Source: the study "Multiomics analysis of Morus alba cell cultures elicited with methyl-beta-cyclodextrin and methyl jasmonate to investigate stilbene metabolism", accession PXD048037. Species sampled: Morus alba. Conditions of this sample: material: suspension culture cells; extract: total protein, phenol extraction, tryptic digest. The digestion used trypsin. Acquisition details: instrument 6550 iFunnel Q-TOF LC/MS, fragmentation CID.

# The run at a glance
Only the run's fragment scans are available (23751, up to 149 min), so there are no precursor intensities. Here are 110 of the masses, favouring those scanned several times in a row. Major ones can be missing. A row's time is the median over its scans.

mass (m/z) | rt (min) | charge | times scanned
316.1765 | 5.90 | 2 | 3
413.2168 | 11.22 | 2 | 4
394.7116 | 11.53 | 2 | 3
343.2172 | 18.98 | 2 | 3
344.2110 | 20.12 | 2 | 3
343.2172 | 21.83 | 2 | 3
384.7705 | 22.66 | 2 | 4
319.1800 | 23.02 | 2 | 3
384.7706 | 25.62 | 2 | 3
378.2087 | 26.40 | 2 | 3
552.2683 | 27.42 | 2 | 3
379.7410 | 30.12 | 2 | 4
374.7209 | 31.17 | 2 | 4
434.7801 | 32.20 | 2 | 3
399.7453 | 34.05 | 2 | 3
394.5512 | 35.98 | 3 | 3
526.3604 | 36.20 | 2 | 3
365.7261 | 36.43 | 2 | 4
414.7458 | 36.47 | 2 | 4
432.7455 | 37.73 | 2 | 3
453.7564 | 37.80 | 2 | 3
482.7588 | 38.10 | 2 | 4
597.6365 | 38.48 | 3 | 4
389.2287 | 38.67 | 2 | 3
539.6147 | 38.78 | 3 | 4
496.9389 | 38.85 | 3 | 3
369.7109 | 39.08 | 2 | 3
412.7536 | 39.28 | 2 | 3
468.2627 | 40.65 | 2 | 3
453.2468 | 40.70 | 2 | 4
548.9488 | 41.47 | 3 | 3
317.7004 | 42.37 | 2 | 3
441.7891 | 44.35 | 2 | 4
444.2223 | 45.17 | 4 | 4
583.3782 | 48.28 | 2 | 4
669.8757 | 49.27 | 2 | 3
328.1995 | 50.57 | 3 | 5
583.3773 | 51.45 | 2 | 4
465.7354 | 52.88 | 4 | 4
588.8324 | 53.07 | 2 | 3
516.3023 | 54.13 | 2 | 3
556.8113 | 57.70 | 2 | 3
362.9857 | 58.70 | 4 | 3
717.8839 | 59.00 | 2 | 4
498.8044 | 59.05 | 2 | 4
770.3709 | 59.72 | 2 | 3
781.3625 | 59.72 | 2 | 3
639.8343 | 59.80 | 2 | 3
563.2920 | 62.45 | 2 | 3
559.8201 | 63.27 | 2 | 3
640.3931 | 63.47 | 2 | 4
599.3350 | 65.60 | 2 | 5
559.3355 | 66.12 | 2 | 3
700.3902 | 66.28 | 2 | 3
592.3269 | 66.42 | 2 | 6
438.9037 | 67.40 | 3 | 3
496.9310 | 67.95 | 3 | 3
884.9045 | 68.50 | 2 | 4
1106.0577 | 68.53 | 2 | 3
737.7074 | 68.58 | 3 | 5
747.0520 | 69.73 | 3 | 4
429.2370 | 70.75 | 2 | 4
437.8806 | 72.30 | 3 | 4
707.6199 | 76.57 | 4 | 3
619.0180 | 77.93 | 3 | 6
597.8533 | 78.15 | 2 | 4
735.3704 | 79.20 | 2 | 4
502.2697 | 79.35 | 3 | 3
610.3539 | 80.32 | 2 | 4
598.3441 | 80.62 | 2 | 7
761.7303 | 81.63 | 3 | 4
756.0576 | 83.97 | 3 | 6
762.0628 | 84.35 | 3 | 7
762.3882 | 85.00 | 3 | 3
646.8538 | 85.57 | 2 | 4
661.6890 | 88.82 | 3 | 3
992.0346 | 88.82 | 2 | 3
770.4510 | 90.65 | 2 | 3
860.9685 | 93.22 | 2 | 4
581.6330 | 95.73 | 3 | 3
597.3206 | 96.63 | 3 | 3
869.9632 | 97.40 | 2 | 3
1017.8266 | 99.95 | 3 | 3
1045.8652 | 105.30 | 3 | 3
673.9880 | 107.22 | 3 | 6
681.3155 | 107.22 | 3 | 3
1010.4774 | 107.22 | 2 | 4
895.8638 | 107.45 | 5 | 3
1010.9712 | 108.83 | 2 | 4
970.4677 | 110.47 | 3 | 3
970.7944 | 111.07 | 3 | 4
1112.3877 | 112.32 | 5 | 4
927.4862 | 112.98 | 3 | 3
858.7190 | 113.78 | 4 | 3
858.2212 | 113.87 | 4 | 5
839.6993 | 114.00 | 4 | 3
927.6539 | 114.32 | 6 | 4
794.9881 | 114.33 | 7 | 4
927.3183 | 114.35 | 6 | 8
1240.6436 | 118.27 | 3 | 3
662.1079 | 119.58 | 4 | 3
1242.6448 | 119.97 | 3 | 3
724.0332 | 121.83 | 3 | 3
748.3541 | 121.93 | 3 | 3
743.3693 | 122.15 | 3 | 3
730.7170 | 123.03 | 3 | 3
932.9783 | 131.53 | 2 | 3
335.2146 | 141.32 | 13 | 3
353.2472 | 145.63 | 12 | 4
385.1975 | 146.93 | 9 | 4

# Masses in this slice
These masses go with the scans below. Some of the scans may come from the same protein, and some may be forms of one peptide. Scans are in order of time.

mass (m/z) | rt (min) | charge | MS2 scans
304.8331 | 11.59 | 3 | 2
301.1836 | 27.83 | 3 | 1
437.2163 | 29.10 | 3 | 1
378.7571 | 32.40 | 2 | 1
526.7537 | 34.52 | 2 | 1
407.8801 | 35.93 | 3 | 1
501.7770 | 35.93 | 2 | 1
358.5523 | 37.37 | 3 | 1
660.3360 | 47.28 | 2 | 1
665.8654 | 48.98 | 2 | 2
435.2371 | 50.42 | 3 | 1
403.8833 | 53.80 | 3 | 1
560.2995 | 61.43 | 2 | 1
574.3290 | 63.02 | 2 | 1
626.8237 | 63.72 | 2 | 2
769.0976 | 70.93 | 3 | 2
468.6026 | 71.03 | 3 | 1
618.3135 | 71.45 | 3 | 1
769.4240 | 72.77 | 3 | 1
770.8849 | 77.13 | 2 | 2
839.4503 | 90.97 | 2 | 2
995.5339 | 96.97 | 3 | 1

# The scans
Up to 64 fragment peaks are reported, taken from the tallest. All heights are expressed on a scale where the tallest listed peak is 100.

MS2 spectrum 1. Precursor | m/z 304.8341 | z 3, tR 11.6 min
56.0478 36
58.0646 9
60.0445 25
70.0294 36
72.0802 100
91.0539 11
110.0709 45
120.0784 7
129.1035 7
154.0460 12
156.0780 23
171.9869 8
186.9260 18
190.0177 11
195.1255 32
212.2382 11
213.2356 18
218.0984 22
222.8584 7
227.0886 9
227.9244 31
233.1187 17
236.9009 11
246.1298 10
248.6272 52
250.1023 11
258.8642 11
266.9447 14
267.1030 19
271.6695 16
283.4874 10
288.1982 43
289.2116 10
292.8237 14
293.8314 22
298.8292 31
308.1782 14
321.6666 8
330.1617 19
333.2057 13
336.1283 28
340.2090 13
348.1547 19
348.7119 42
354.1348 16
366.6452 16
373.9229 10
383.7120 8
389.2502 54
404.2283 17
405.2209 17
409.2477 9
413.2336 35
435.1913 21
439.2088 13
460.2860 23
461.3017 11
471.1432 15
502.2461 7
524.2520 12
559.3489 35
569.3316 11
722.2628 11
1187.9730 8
Top candidate: SEHVATLR
Match confidence: 99%
Ions assigned: 60.0445 [a(1)]; 72.0802 [Imm-V]; 110.0709 [Imm-H]; 195.1255 [y(3) 2+]; 271.6695 [y(5)-NH3 2+]; 288.1982 [y(2)]; 298.8292 [parent-H2O 3+]; 336.1283 [b(3)-H2O]; 348.7119 [y(6) 2+]; 354.1348 [b(3)]; 389.2502 [y(3)]; 404.2283 [y(7)-H2O 2+]; 413.2336 [y(7) 2+]; 435.1913 [b(4)-H2O]; 460.2860 [y(4)]; 524.2520 [b(5)]; 559.3489 [y(5)]

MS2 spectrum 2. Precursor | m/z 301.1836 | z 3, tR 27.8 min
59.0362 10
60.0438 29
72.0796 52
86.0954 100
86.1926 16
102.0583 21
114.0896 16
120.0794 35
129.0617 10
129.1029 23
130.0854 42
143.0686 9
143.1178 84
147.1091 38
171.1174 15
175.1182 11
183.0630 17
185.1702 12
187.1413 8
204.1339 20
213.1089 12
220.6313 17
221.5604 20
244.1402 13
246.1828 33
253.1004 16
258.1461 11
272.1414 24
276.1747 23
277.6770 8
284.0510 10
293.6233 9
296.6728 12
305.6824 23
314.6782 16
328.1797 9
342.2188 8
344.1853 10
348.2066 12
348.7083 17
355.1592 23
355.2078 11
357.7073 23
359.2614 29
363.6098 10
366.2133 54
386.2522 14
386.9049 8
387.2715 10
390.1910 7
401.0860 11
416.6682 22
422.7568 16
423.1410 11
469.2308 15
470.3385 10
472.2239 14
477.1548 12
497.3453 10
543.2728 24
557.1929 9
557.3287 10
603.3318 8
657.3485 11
Top candidate: GLKEDLVK
Match confidence: 98%
Ions assigned: 72.0796 [Imm-V]; 86.0954 [Imm-L/I]; 129.1029 [y(1)-H2O]; 130.0854 [y(1)-NH3]; 143.1178 [a(2)]; 147.1091 [y(1)]; 246.1828 [y(2)]; 272.1414 [b(5) 2+]; 357.7073 [y(6)-NH3 2+]; 359.2614 [y(3)]; 366.2133 [y(6) 2+]; 422.7568 [y(7) 2+]; 543.2728 [b(5)]; 603.3318 [y(5)]

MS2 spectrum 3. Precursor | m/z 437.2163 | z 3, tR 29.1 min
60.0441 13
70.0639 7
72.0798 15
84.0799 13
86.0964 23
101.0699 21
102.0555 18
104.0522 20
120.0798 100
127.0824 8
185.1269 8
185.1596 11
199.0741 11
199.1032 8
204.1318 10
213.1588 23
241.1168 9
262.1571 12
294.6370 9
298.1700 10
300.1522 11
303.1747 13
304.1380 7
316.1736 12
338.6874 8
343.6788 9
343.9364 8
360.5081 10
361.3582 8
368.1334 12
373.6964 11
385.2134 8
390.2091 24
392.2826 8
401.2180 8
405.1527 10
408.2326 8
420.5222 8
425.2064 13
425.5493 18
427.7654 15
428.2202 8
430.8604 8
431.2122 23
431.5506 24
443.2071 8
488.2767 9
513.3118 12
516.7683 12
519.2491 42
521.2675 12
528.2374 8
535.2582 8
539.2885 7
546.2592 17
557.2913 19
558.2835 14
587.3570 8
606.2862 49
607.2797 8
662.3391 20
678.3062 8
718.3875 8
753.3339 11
Top candidate: EKADLFSESQR
Match confidence: 95%
Ions assigned: 60.0441 [Imm-S]; 84.0799 [Imm-K-NH3]; 86.0964 [Imm-L/I]; 101.0699 [Imm-Q]; 102.0555 [a(1)]; 120.0798 [Imm-F]; 241.1168 [b(2)-NH3]; 294.6370 [y(5)-H2O 2+]; 300.1522 [int(ADL)]; 303.1747 [y(2)]; 343.6788 [b(6)-H2O 2+]; 390.2091 [y(3)]; 425.2064 [y(7)-NH3 2+]; 431.2122 [parent-H2O 3+]; 431.5506 [parent-H2O 3+ isotope]; 519.2491 [y(4)]; 539.2885 [b(5)-H2O]; 557.2913 [b(5)]; 606.2862 [y(5)]

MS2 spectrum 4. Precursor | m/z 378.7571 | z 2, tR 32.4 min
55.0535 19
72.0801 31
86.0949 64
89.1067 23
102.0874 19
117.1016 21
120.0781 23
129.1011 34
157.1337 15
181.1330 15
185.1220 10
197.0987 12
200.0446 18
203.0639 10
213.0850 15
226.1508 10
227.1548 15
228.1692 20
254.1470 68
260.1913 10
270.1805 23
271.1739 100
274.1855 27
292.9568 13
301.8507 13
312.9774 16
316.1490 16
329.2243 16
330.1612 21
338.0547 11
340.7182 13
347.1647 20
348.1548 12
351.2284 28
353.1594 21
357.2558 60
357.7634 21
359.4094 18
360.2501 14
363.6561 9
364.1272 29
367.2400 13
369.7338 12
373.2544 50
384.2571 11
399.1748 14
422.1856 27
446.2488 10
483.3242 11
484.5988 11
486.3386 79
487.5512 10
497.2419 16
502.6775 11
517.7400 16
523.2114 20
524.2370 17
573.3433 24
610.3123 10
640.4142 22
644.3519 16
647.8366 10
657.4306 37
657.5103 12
Top candidate: AAKIVRV
Match confidence: 35%
Runners-up: AAKLVRV (35%)
The sequence fits with Ile and with Leu.
Ions assigned, taking the likeliest candidate: 72.0801 [Imm-V]; 86.0949 [Imm-L/I]; 254.1470 [b(3)-NH3]; 271.1739 [b(3)]; 274.1855 [y(2)]; 373.2544 [y(3)]; 384.2571 [b(4)]; 483.3242 [b(5)]; 486.3386 [y(4)]

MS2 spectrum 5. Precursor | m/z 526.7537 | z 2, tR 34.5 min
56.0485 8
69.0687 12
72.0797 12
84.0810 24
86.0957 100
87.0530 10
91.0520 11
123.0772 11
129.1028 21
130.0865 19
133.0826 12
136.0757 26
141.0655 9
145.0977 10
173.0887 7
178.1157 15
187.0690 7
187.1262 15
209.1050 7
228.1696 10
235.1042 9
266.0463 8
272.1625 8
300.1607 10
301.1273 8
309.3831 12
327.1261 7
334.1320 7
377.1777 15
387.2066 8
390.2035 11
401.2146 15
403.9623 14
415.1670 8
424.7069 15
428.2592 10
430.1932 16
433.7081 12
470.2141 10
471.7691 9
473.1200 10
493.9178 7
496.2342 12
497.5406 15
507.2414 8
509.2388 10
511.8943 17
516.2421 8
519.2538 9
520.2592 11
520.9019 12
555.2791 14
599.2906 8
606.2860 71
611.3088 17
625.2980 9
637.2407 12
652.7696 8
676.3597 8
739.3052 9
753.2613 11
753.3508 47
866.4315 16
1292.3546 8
Relative to scan 3, this peptide measures about 257.13 Da lighter. Recurring here: scan 3's y(3), y(4) and y(5). Shifted by that mass: scan 3's b(5) to 300.1607 (b(3) here).
Top candidate: ADLFSESQR
Match confidence: 98%
Ions assigned: 86.0957 [Imm-L/I]; 187.0690 [b(2)]; 272.1625 [a(3)]; 300.1607 [b(3)]; 377.1777 [y(6) 2+]; 390.2035 [y(3)]; 516.2421 [b(5)-H2O]; 519.2538 [y(4)]; 606.2860 [y(5)]; 753.3508 [y(6)]; 866.4315 [y(7)]

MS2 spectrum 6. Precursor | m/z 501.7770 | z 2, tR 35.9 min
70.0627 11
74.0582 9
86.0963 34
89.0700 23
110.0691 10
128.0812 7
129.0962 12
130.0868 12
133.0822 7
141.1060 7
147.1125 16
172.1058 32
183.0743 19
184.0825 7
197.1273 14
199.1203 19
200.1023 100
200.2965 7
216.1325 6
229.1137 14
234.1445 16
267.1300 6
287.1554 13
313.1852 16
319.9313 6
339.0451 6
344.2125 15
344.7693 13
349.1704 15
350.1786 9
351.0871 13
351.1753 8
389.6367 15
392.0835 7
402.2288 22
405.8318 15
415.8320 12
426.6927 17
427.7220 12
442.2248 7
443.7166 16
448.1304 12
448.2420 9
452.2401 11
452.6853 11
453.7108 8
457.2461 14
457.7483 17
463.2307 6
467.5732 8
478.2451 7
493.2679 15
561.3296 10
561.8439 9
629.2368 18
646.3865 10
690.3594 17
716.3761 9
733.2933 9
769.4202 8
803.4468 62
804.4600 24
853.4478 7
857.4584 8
Top candidate: AQLEIVDSK
Match confidence: 99%
Ions assigned: 86.0963 [Imm-L/I]; 130.0868 [y(1)-NH3]; 147.1125 [y(1)]; 172.1058 [a(2)]; 183.0743 [b(2)-NH3]; 200.1023 [b(2)]; 216.1325 [y(2)-H2O]; 234.1445 [y(2)]; 313.1852 [b(3)]; 349.1704 [y(3)]; 402.2288 [y(7) 2+]; 442.2248 [b(4)]; 448.2420 [y(4)]; 457.2461 [y(8)-H2O 2+]; 457.7483 [y(8)-NH3 2+]; 493.2679 [parent-NH3 2+]; 561.3296 [y(5)]; 690.3594 [y(6)]; 803.4468 [y(7)]

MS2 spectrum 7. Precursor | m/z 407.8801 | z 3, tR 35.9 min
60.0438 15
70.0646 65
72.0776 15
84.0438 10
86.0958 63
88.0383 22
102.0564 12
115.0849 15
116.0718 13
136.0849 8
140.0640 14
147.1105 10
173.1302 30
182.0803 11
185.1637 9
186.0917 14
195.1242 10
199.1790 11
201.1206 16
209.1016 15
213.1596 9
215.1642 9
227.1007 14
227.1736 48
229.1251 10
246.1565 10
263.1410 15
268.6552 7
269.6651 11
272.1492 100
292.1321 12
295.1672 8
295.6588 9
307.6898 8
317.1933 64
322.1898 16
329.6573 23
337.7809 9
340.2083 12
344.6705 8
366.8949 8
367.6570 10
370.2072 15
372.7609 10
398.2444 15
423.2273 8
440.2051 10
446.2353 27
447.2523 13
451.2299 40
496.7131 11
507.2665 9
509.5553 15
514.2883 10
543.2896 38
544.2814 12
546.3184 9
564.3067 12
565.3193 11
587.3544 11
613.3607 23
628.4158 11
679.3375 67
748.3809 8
Top candidate: AHIEIDPEAAR
Match confidence: 99%
Ions assigned: 70.0646 [Imm-P]; 84.0438 [Imm-E-H2O]; 86.0958 [Imm-L/I]; 88.0383 [Imm-D]; 102.0564 [Imm-E]; 209.1016 [b(2)]; 227.1007 [int(PE)]; 229.1251 [y(2)-NH3]; 246.1565 [y(2)]; 263.1410 [y(5)-H2O 2+]; 272.1492 [y(5) 2+]; 317.1933 [y(3)]; 322.1898 [b(3)]; 329.6573 [y(6) 2+]; 446.2353 [y(4)]; 451.2299 [b(4)]; 507.2665 [y(9) 2+]; 543.2896 [y(5)]; 564.3067 [b(5)]; 679.3375 [b(6)]

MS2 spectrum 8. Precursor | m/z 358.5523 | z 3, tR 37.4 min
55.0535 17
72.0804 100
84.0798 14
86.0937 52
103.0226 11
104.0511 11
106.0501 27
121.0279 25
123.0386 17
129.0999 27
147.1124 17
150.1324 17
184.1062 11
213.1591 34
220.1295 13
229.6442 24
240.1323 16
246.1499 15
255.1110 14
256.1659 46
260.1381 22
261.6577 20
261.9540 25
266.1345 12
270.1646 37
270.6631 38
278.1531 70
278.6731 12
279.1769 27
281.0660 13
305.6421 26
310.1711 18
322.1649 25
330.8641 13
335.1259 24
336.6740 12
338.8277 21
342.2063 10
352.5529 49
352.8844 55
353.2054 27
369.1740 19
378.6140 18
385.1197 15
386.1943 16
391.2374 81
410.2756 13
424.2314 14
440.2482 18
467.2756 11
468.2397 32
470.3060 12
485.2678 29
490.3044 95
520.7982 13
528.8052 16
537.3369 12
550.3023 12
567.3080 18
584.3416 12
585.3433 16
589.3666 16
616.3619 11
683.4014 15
Top candidate: QKEVVVLMK
Match confidence: 99%
Ions assigned: 72.0804 [Imm-V]; 84.0798 [Imm-K-NH3]; 86.0937 [Imm-L/I]; 104.0511 [Imm-M]; 147.1124 [y(1)]; 213.1591 [int(VL)]; 240.1323 [b(2)-NH3]; 278.1531 [y(2)]; 342.2063 [b(6) 2+]; 352.5529 [parent-H2O 3+]; 352.8844 [parent-H2O 3+ isotope]; 369.1740 [b(3)-NH3]; 391.2374 [y(3)]; 468.2397 [b(4)-NH3]; 485.2678 [b(4)]; 490.3044 [y(4)]; 567.3080 [b(5)-NH3]; 584.3416 [b(5)]; 589.3666 [y(5)]; 683.4014 [b(6)]

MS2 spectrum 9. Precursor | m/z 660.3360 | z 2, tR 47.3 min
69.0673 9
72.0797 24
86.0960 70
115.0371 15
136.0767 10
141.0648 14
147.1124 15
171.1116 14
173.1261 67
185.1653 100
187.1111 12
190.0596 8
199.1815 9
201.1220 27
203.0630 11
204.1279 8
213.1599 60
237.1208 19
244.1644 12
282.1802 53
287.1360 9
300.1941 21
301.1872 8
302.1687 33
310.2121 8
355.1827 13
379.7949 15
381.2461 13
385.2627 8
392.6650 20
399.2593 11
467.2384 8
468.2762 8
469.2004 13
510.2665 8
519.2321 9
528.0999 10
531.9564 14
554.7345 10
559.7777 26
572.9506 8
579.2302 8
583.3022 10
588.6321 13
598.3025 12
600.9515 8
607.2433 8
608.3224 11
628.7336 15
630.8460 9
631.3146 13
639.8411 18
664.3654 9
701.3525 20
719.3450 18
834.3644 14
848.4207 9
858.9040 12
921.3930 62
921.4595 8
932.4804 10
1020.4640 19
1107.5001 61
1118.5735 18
Top candidate: VISVSDISDC(+57.02)PK
Match confidence: 90%
Ions assigned: 72.0797 [Imm-V]; 86.0960 [Imm-L/I]; 147.1124 [y(1)]; 173.1261 [int(IS-CO)]; 185.1653 [a(2)]; 201.1220 [int(IS)]; 213.1599 [b(2)]; 244.1644 [y(2)]; 282.1802 [b(3)-H2O]; 300.1941 [b(3)]; 381.2461 [b(4)-H2O]; 399.2593 [b(4)]; 468.2762 [b(5)-H2O]; 519.2321 [y(4)]; 583.3022 [b(6)-H2O]; 719.3450 [y(6)]; 834.3644 [y(7)]; 921.3930 [y(8)]; 1020.4640 [y(9)]; 1107.5001 [y(10)]

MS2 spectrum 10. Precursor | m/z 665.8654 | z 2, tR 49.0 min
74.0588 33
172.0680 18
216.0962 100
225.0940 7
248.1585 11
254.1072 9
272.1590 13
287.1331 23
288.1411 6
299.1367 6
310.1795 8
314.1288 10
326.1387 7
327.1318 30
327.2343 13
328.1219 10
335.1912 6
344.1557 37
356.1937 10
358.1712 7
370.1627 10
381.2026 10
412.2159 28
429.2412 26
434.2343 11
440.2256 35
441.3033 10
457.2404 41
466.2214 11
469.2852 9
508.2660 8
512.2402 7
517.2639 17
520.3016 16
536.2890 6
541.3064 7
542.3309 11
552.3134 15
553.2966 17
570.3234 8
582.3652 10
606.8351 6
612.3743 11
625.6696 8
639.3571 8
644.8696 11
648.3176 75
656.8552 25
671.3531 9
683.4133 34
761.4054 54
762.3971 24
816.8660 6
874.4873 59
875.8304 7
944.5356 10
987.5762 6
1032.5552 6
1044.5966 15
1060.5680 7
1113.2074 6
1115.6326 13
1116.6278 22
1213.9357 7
Top candidate: TNAGILLPESSTK
Match confidence: 99%
Ions assigned: 74.0588 [a(1)]; 216.0962 [b(2)]; 248.1585 [y(2)]; 287.1331 [b(3)]; 327.1318 [b(4)-NH3]; 335.1912 [y(3)]; 344.1557 [b(4)]; 356.1937 [int(NAGI)]; 381.2026 [y(7) 2+]; 429.2412 [y(8)-NH3 2+]; 457.2404 [b(5)]; 542.3309 [a(6)]; 552.3134 [b(6)-H2O]; 553.2966 [b(6)-NH3]; 570.3234 [b(6)]; 606.8351 [y(12)-NH3 2+]; 648.3176 [y(6)]; 656.8552 [parent-H2O 2+]; 683.4133 [b(7)]; 761.4054 [y(7)]; 874.4873 [y(8)]; 987.5762 [y(9)]; 1044.5966 [y(10)]; 1115.6326 [y(11)]

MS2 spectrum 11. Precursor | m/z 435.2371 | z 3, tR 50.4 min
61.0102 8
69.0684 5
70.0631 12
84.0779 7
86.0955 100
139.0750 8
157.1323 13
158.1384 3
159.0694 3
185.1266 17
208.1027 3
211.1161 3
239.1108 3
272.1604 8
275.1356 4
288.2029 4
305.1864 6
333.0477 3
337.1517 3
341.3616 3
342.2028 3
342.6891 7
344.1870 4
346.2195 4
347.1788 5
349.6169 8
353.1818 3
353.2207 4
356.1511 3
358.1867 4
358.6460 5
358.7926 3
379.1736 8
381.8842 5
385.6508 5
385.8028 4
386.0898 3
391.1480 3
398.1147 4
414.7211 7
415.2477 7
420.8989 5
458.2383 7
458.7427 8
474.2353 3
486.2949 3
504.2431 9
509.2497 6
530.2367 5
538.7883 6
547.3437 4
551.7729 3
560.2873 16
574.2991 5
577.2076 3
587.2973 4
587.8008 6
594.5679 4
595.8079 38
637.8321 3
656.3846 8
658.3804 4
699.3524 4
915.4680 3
Top candidate: IAGFSTHLMK(+43.01)R
Match confidence: 85%
Ions assigned: 86.0955 [Imm-L/I]; 157.1323 [a(2)]; 185.1266 [b(2)]; 211.1161 [int(TH-CO)]; 239.1108 [int(TH)]; 346.2195 [y(2)]; 414.7211 [y(6) 2+]; 458.2383 [y(7) 2+]; 551.7729 [y(9)-NH3 2+]; 560.2873 [y(9) 2+]; 587.2973 [y(10)-NH3 2+]; 595.8079 [y(10) 2+]; 915.4680 [y(7)]

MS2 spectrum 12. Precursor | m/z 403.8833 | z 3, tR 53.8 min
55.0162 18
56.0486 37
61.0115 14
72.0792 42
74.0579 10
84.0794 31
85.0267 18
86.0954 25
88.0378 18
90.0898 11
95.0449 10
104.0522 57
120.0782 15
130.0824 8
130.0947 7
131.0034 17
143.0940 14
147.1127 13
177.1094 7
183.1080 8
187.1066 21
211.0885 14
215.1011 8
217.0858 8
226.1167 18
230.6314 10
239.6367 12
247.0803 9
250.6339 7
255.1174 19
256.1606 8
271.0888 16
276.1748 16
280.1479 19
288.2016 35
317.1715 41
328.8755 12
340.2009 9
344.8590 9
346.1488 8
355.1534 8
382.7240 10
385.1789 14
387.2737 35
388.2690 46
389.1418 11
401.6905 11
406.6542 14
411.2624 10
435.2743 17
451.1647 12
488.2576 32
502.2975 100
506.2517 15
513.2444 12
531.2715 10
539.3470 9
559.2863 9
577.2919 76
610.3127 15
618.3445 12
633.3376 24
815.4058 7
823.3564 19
Top candidate: KFETAMDVLR
Match confidence: 99%
Ions assigned: 72.0792 [Imm-V]; 84.0794 [Imm-K-NH3]; 86.0954 [Imm-L/I]; 88.0378 [Imm-D]; 104.0522 [Imm-M]; 120.0782 [Imm-F]; 187.1066 [int(DV-CO)]; 215.1011 [int(DV)]; 276.1748 [b(2)]; 280.1479 [b(5)-H2O 2+]; 288.2016 [y(2)]; 317.1715 [y(5) 2+]; 387.2737 [y(3)]; 488.2576 [b(4)-H2O]; 502.2975 [y(4)]; 506.2517 [b(4)]; 559.2863 [b(5)-H2O]; 577.2919 [b(5)]; 633.3376 [y(5)]; 823.3564 [b(7)]

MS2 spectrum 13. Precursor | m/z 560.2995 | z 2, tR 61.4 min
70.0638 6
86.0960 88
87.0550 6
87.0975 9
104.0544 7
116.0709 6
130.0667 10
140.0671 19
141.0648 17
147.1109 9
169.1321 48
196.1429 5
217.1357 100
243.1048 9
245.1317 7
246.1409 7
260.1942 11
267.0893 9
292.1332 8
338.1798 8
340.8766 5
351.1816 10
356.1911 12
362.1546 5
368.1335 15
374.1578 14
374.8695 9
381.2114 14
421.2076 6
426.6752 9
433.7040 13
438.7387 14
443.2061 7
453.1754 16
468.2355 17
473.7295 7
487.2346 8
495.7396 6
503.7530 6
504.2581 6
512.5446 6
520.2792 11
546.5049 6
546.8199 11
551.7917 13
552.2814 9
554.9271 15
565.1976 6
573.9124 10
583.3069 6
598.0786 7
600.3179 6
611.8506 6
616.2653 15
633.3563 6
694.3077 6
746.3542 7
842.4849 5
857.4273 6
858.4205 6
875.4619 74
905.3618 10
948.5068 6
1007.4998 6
Top candidate: LMNQIMELK
Match confidence: 99%
Ions assigned: 86.0960 [Imm-L/I]; 87.0550 [Imm-N]; 104.0544 [Imm-M]; 147.1109 [y(1)]; 217.1357 [a(2)]; 245.1317 [b(2)]; 260.1942 [y(2)]; 356.1911 [int(NQI)]; 381.2114 [y(6) 2+]; 487.2346 [b(4)]; 503.7530 [y(8) 2+]; 504.2581 [y(8) 2+ isotope]; 520.2792 [y(4)]; 551.7917 [parent-NH3 2+]; 600.3179 [b(5)]; 633.3563 [y(5)]; 858.4205 [y(7)-NH3]; 875.4619 [y(7)]

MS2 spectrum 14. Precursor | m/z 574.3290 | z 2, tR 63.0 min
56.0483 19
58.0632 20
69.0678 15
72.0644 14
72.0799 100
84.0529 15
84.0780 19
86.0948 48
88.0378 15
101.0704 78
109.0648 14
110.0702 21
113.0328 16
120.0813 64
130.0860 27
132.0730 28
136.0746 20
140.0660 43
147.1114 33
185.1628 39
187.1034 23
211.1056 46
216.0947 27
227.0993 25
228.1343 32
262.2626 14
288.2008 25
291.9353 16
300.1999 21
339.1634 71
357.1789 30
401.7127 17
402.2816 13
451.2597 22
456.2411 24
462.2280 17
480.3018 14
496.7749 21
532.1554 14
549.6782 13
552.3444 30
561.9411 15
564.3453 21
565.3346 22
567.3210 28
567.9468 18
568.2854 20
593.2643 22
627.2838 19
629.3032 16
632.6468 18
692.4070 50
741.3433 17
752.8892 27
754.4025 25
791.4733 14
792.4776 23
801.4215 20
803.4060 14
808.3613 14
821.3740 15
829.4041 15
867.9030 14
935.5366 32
Top candidate: EVQVQYLLR
Match confidence: 95%
Ions assigned: 72.0799 [Imm-V]; 86.0948 [Imm-L/I]; 101.0704 [Imm-Q]; 136.0746 [Imm-Y]; 211.1056 [b(2)-H2O]; 288.2008 [y(2)]; 339.1634 [b(3)-H2O]; 357.1789 [b(3)]; 456.2411 [b(4)]; 564.3453 [y(4)]; 692.4070 [y(5)]; 791.4733 [y(6)]

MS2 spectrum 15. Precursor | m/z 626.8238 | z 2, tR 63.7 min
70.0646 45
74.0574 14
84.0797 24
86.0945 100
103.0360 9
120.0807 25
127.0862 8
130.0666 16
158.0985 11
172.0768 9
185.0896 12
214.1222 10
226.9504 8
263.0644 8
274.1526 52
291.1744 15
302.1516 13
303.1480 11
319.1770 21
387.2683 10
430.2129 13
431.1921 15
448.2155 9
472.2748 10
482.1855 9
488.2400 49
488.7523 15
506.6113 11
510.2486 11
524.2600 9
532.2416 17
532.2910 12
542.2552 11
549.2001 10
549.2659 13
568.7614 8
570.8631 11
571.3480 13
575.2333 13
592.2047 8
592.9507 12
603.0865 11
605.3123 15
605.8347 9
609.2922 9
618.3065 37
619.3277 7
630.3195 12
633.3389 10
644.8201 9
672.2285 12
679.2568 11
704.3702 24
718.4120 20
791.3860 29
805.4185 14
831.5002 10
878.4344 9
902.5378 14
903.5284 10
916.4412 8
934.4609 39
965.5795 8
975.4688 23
Compared with scan 12, this peptide measures about 43.00 Da heavier. Shared peaks include that scan's y(3) and y(5). Shifted by that mass: scan 12's b(2) to 319.1770, b(4) to 549.2659.
Top candidate: K(+43.01)FETAMDVLR
Match confidence: 90%
Ions assigned: 86.0945 [Imm-L/I]; 120.0807 [Imm-F]; 302.1516 [b(2)-NH3]; 319.1770 [b(2)]; 387.2683 [y(3)]; 431.1921 [b(3)-NH3]; 448.2155 [b(3)]; 532.2416 [b(4)-NH3]; 549.2659 [b(4)]; 618.3065 [parent-NH3 2+]; 633.3389 [y(5)]; 704.3702 [y(6)]; 805.4185 [y(7)]; 916.4412 [y(8)-H2O]; 934.4609 [y(8)]

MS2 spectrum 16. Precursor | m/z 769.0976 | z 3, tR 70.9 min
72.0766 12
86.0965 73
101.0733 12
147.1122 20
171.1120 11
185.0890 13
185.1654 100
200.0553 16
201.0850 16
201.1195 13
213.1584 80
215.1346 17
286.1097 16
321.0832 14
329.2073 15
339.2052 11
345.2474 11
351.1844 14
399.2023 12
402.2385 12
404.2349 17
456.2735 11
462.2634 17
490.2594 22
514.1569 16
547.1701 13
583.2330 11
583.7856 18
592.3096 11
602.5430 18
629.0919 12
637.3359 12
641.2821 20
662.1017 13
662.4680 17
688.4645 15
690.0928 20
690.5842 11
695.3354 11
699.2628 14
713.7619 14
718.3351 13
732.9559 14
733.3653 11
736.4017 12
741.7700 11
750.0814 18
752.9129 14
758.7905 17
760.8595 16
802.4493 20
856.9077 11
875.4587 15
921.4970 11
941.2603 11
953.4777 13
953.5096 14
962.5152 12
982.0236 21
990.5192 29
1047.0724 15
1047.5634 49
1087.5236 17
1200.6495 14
Top candidate: VILGSVSNHVVNNGLC(+57.02)PVTVVK
Match confidence: 90%
Ions assigned: 86.0965 [Imm-L/I]; 147.1122 [y(1)]; 185.1654 [a(2)]; 213.1584 [b(2)]; 345.2474 [y(3)]; 592.3096 [y(11)-NH3 2+]; 802.4493 [y(7)]; 921.4970 [b(18)-H2O 2+]; 953.5096 [y(18)-NH3 2+]; 982.0236 [y(19)-NH3 2+]; 990.5192 [y(19) 2+]; 1047.0724 [y(20) 2+]; 1200.6495 [y(11)]

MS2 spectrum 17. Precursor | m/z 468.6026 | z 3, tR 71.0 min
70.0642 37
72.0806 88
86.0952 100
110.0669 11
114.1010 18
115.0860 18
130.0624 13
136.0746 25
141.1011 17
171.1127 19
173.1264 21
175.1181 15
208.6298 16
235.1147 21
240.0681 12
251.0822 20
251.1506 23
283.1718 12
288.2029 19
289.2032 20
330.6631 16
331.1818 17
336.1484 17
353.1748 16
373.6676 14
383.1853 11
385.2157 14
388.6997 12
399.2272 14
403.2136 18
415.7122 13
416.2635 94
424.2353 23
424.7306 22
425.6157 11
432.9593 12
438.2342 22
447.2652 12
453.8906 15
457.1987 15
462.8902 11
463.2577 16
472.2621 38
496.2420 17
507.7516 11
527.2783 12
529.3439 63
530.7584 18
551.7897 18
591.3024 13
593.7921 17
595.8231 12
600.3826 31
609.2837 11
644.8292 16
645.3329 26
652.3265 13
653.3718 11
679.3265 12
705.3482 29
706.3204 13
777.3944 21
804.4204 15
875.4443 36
Top candidate: VPHIGWNALQIR
Match confidence: 99%
Ions assigned: 70.0642 [Imm-P]; 72.0806 [Imm-V]; 86.0952 [Imm-L/I]; 171.1127 [int(IG)]; 175.1181 [y(1)]; 251.1506 [int(HI)]; 288.2029 [y(2)]; 399.2272 [y(3)-NH3]; 416.2635 [y(3)]; 438.2342 [b(8) 2+]; 447.2652 [b(4)]; 529.3439 [y(4)]; 591.3024 [int(PHIGW)]; 595.8231 [y(10)-NH3 2+]; 600.3826 [y(5)]; 705.3482 [int(PHIGWN)]; 804.4204 [b(7)]; 875.4443 [b(8)]

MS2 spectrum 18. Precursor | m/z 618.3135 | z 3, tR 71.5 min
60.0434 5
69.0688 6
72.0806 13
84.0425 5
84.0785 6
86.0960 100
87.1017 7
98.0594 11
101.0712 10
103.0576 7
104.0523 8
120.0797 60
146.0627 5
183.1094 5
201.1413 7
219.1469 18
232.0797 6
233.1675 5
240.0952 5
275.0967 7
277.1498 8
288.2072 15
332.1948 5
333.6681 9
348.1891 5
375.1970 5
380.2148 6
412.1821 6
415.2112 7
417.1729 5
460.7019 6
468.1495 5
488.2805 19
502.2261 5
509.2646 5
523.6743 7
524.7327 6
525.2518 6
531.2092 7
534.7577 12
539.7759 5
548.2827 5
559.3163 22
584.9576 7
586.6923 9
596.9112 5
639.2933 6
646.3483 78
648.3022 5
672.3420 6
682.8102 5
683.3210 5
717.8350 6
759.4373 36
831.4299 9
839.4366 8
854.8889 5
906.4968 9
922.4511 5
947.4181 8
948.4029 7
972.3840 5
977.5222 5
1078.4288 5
Top candidate: not identified

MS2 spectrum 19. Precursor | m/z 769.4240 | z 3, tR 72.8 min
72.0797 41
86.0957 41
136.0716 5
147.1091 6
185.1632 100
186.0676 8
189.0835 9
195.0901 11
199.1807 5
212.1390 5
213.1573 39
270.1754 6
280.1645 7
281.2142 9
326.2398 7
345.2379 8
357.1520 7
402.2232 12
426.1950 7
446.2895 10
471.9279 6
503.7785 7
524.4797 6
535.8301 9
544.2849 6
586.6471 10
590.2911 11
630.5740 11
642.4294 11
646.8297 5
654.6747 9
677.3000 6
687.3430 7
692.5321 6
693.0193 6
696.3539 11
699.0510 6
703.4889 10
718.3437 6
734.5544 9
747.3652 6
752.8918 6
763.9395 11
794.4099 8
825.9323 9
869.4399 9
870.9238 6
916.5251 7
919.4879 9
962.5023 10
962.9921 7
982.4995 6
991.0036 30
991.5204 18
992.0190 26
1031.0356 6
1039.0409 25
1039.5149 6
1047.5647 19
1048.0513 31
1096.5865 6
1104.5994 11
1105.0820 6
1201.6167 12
Compared with scan 16, the neutral mass is about 0.98 Da heavier. Shared peaks include that scan's b(2) and y(1). Shifted by that mass, divided by the ion's charge: scan 16's y(11) to 1201.6167, y(19) 2+ to 991.0036, y(20) 2+ to 1047.5647.
Top candidate: VILGSVSNHVVNN(+0.98)GLC(+57.02)PVTVVK
Match confidence: 75%
Runners-up: VILGSVSNHVVN(+0.98)NGLC(+57.02)PVTVVK (20%)
The fragments leave the site open.
Ions assigned, taking the likeliest candidate: 72.0797 [Imm-V]; 86.0957 [Imm-L/I]; 147.1091 [y(1)]; 185.1632 [a(2)]; 213.1573 [b(2)]; 326.2398 [b(3)]; 446.2895 [y(4)]; 503.7785 [b(10) 2+]; 544.2849 [y(10) 2+]; 642.4294 [y(6)]; 687.3430 [b(14)-H2O 2+]; 696.3539 [b(14) 2+]; 752.8918 [b(15) 2+]; 825.9323 [y(15) 2+]; 869.4399 [y(16) 2+]; 962.5023 [y(18) 2+]; 982.4995 [y(19)-NH3 2+]; 991.0036 [y(19) 2+]; 1031.0356 [b(20) 2+]; 1039.0409 [y(20)-NH3 2+]; 1047.5647 [y(20) 2+]; 1201.6167 [y(11)]

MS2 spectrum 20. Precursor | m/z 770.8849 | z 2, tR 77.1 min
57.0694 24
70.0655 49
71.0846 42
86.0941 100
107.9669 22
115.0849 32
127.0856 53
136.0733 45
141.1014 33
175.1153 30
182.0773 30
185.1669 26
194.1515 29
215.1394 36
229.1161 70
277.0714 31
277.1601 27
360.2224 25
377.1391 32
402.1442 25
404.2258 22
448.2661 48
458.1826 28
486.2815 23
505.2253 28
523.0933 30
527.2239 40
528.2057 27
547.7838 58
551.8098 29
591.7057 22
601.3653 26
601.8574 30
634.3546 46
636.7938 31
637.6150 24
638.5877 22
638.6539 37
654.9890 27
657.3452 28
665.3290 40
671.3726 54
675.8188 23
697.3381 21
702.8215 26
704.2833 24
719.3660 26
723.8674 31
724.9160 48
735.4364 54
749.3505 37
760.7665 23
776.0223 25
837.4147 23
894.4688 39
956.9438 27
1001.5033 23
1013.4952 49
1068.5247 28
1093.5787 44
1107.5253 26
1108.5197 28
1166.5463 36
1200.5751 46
Top candidate: DLFGSDSFSVNPVR selected as M+1
Match confidence: 40%
Ions assigned: 70.0655 [Imm-P]; 86.0941 [Imm-L/I]; 229.1161 [b(2)]; 671.3726 [y(6)]; 704.2833 [b(7)-H2O]; 1107.5253 [y(10)]; 1108.5197 [y(10) isotope]

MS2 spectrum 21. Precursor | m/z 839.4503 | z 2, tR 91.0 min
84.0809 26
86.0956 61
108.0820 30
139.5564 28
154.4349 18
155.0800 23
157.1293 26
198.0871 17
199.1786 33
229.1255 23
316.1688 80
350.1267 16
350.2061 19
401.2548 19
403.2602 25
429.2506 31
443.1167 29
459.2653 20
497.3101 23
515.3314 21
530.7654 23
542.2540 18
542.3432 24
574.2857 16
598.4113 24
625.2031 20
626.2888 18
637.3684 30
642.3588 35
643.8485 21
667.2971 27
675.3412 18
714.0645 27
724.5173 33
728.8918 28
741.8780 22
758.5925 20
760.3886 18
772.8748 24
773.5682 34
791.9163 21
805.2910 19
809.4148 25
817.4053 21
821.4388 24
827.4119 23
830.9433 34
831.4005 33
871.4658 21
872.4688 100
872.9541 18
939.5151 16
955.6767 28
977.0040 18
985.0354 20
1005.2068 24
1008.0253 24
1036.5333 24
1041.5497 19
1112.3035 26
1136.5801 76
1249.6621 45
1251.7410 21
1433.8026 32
Top candidate: LMALLTYPSVEEAIK
Match confidence: 90%
Ions assigned: 84.0809 [Imm-K-NH3]; 86.0956 [Imm-L/I]; 316.1688 [b(3)]; 401.2548 [a(4)]; 429.2506 [b(4)]; 542.3432 [b(5)]; 830.9433 [parent-NH3 2+]; 872.4688 [y(8)]; 1136.5801 [y(10)]; 1249.6621 [y(11)]; 1433.8026 [y(13)]

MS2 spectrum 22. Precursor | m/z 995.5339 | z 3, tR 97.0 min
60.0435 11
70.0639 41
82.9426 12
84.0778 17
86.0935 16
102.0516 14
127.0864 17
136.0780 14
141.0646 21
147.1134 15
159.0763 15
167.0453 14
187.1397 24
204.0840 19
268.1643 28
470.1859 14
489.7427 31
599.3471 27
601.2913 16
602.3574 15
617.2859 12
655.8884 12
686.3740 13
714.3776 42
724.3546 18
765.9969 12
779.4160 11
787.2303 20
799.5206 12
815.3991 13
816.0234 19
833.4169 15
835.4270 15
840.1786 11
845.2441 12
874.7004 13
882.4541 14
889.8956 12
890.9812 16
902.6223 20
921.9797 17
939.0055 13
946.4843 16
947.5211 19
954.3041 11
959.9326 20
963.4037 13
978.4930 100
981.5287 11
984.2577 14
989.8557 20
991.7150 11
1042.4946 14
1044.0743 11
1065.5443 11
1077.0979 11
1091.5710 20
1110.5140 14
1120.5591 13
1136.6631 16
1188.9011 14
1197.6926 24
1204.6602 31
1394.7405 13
Top candidate: DKSGNVLPVALK(+43.01)EGETVLLPEYGGTQVK
Match confidence: 35%
Ions assigned: 60.0435 [Imm-S]; 70.0639 [Imm-P]; 86.0935 [Imm-L/I]; 136.0780 [Imm-Y]; 147.1134 [y(1)]; 268.1643 [int(PVA)]; 489.7427 [y(9) 2+]; 601.2913 [b(6)]; 714.3776 [b(7)]; 882.4541 [b(17)-NH3 2+]; 890.9812 [b(17) 2+]; 939.0055 [b(18)-NH3 2+]; 947.5211 [b(18) 2+]; 978.4930 [y(9)]; 981.5287 [b(10)]; 989.8557 [parent-NH3 3+]; 1044.0743 [b(20)-NH3 2+]; 1091.5710 [y(10)]; 1204.6602 [y(11)]; 1394.7405 [b(13)]

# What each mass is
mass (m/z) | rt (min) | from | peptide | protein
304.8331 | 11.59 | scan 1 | SEHVATLR | Protein SEC13-like protein (W9R6B1)
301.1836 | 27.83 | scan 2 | GLKEDLVK | Apoptotic chromatin condensation inducer in the nucleus (W9RB93)
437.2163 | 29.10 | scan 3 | EKADLFSESQR | ATP synthase 24 kDa subunit (W9QC63)
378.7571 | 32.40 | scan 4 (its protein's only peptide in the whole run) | AAKIVRV (only a guess) | Cytochrome P450 704C1 (W9ST88), if the peptide is right (rests on one peptide)
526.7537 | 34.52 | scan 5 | ADLFSESQR | ATP synthase 24 kDa subunit (W9QC63)
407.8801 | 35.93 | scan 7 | AHIEIDPEAAR | 65-kDa microtubule-associated protein 1 (W9R8X5)
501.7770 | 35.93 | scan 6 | AQLEIVDSK | Apoptotic chromatin condensation inducer in the nucleus (W9RB93)
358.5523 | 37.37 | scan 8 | QKEVVVLMK | MaUSP1-like protein (A0A9E8MGS8)
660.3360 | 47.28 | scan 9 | VISVSDISDC(+57.02)PK | Probable 6-phosphogluconolactonase (W9QW99)
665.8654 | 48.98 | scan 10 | TNAGILLPESSTK | Protein groES (W9QG08)
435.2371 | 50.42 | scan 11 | IAGFSTHLMK(+43.01)R | 40S ribosomal protein S17-4 (W9S189)
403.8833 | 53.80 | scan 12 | KFETAMDVLR | ATP synthase 24 kDa subunit (W9QC63)
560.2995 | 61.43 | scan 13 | LMNQIMELK | Charged multivesicular body protein 1 (W9R194)
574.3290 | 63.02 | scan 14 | EVQVQYLLR | chorismate mutase (W9QTD0)
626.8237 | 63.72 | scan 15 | K(+43.01)FETAMDVLR | ATP synthase 24 kDa subunit (W9QC63)
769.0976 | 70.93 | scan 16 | VILGSVSNHVVNNGLC(+57.02)PVTVVK | MaUSP1-like protein (A0A9E8MGS8)
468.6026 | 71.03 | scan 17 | VPHIGWNALQIR | Imidazole glycerol phosphate synthase hisHF (W9R2X5)
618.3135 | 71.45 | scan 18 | not assigned | -
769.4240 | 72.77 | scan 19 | VILGSVSNHVVNN(+0.98)GLC(+57.02)PVTVVK (site uncertain) | MaUSP1-like protein (A0A9E8MGS8)
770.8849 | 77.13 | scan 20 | DLFGSDSFSVNPVR selected as M+1 (only a guess) | Uncharacterized calcium-binding protein (W9QWW3), if the peptide is right
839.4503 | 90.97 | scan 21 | LMALLTYPSVEEAIK | chorismate mutase (W9QTD0)
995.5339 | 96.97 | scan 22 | DKSGNVLPVALK(+43.01)EGETVLLPEYGGTQVK (only a guess) | Protein groES (W9QG08), if the peptide is right

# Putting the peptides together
- Scans 2 and 6: 2 peptides of Apoptotic chromatin condensation inducer in the nucleus (L484_020120, W9RB93, Morus notabilis). These scans cover residues 34-41 and 188-196 of its 713 residues.
- Scans 3, 5, 12 and 15: 3 peptides of ATP synthase 24 kDa subunit (L484_005188, W9QC63, Morus notabilis). These scans cover residues 160-169 and 195-205 of its 343 residues.
- Scans 8, 16 and 19: 2 peptides of MaUSP1-like protein (A0A9E8MGS8, Morus alba). These scans cover residues 93-101 and 136-157 of its 166 residues.
- Scans 14 and 21: 2 peptides of chorismate mutase (L484_020959, W9QTD0, Morus notabilis). These scans cover residues 220-234 and 282-290 of its 293 residues.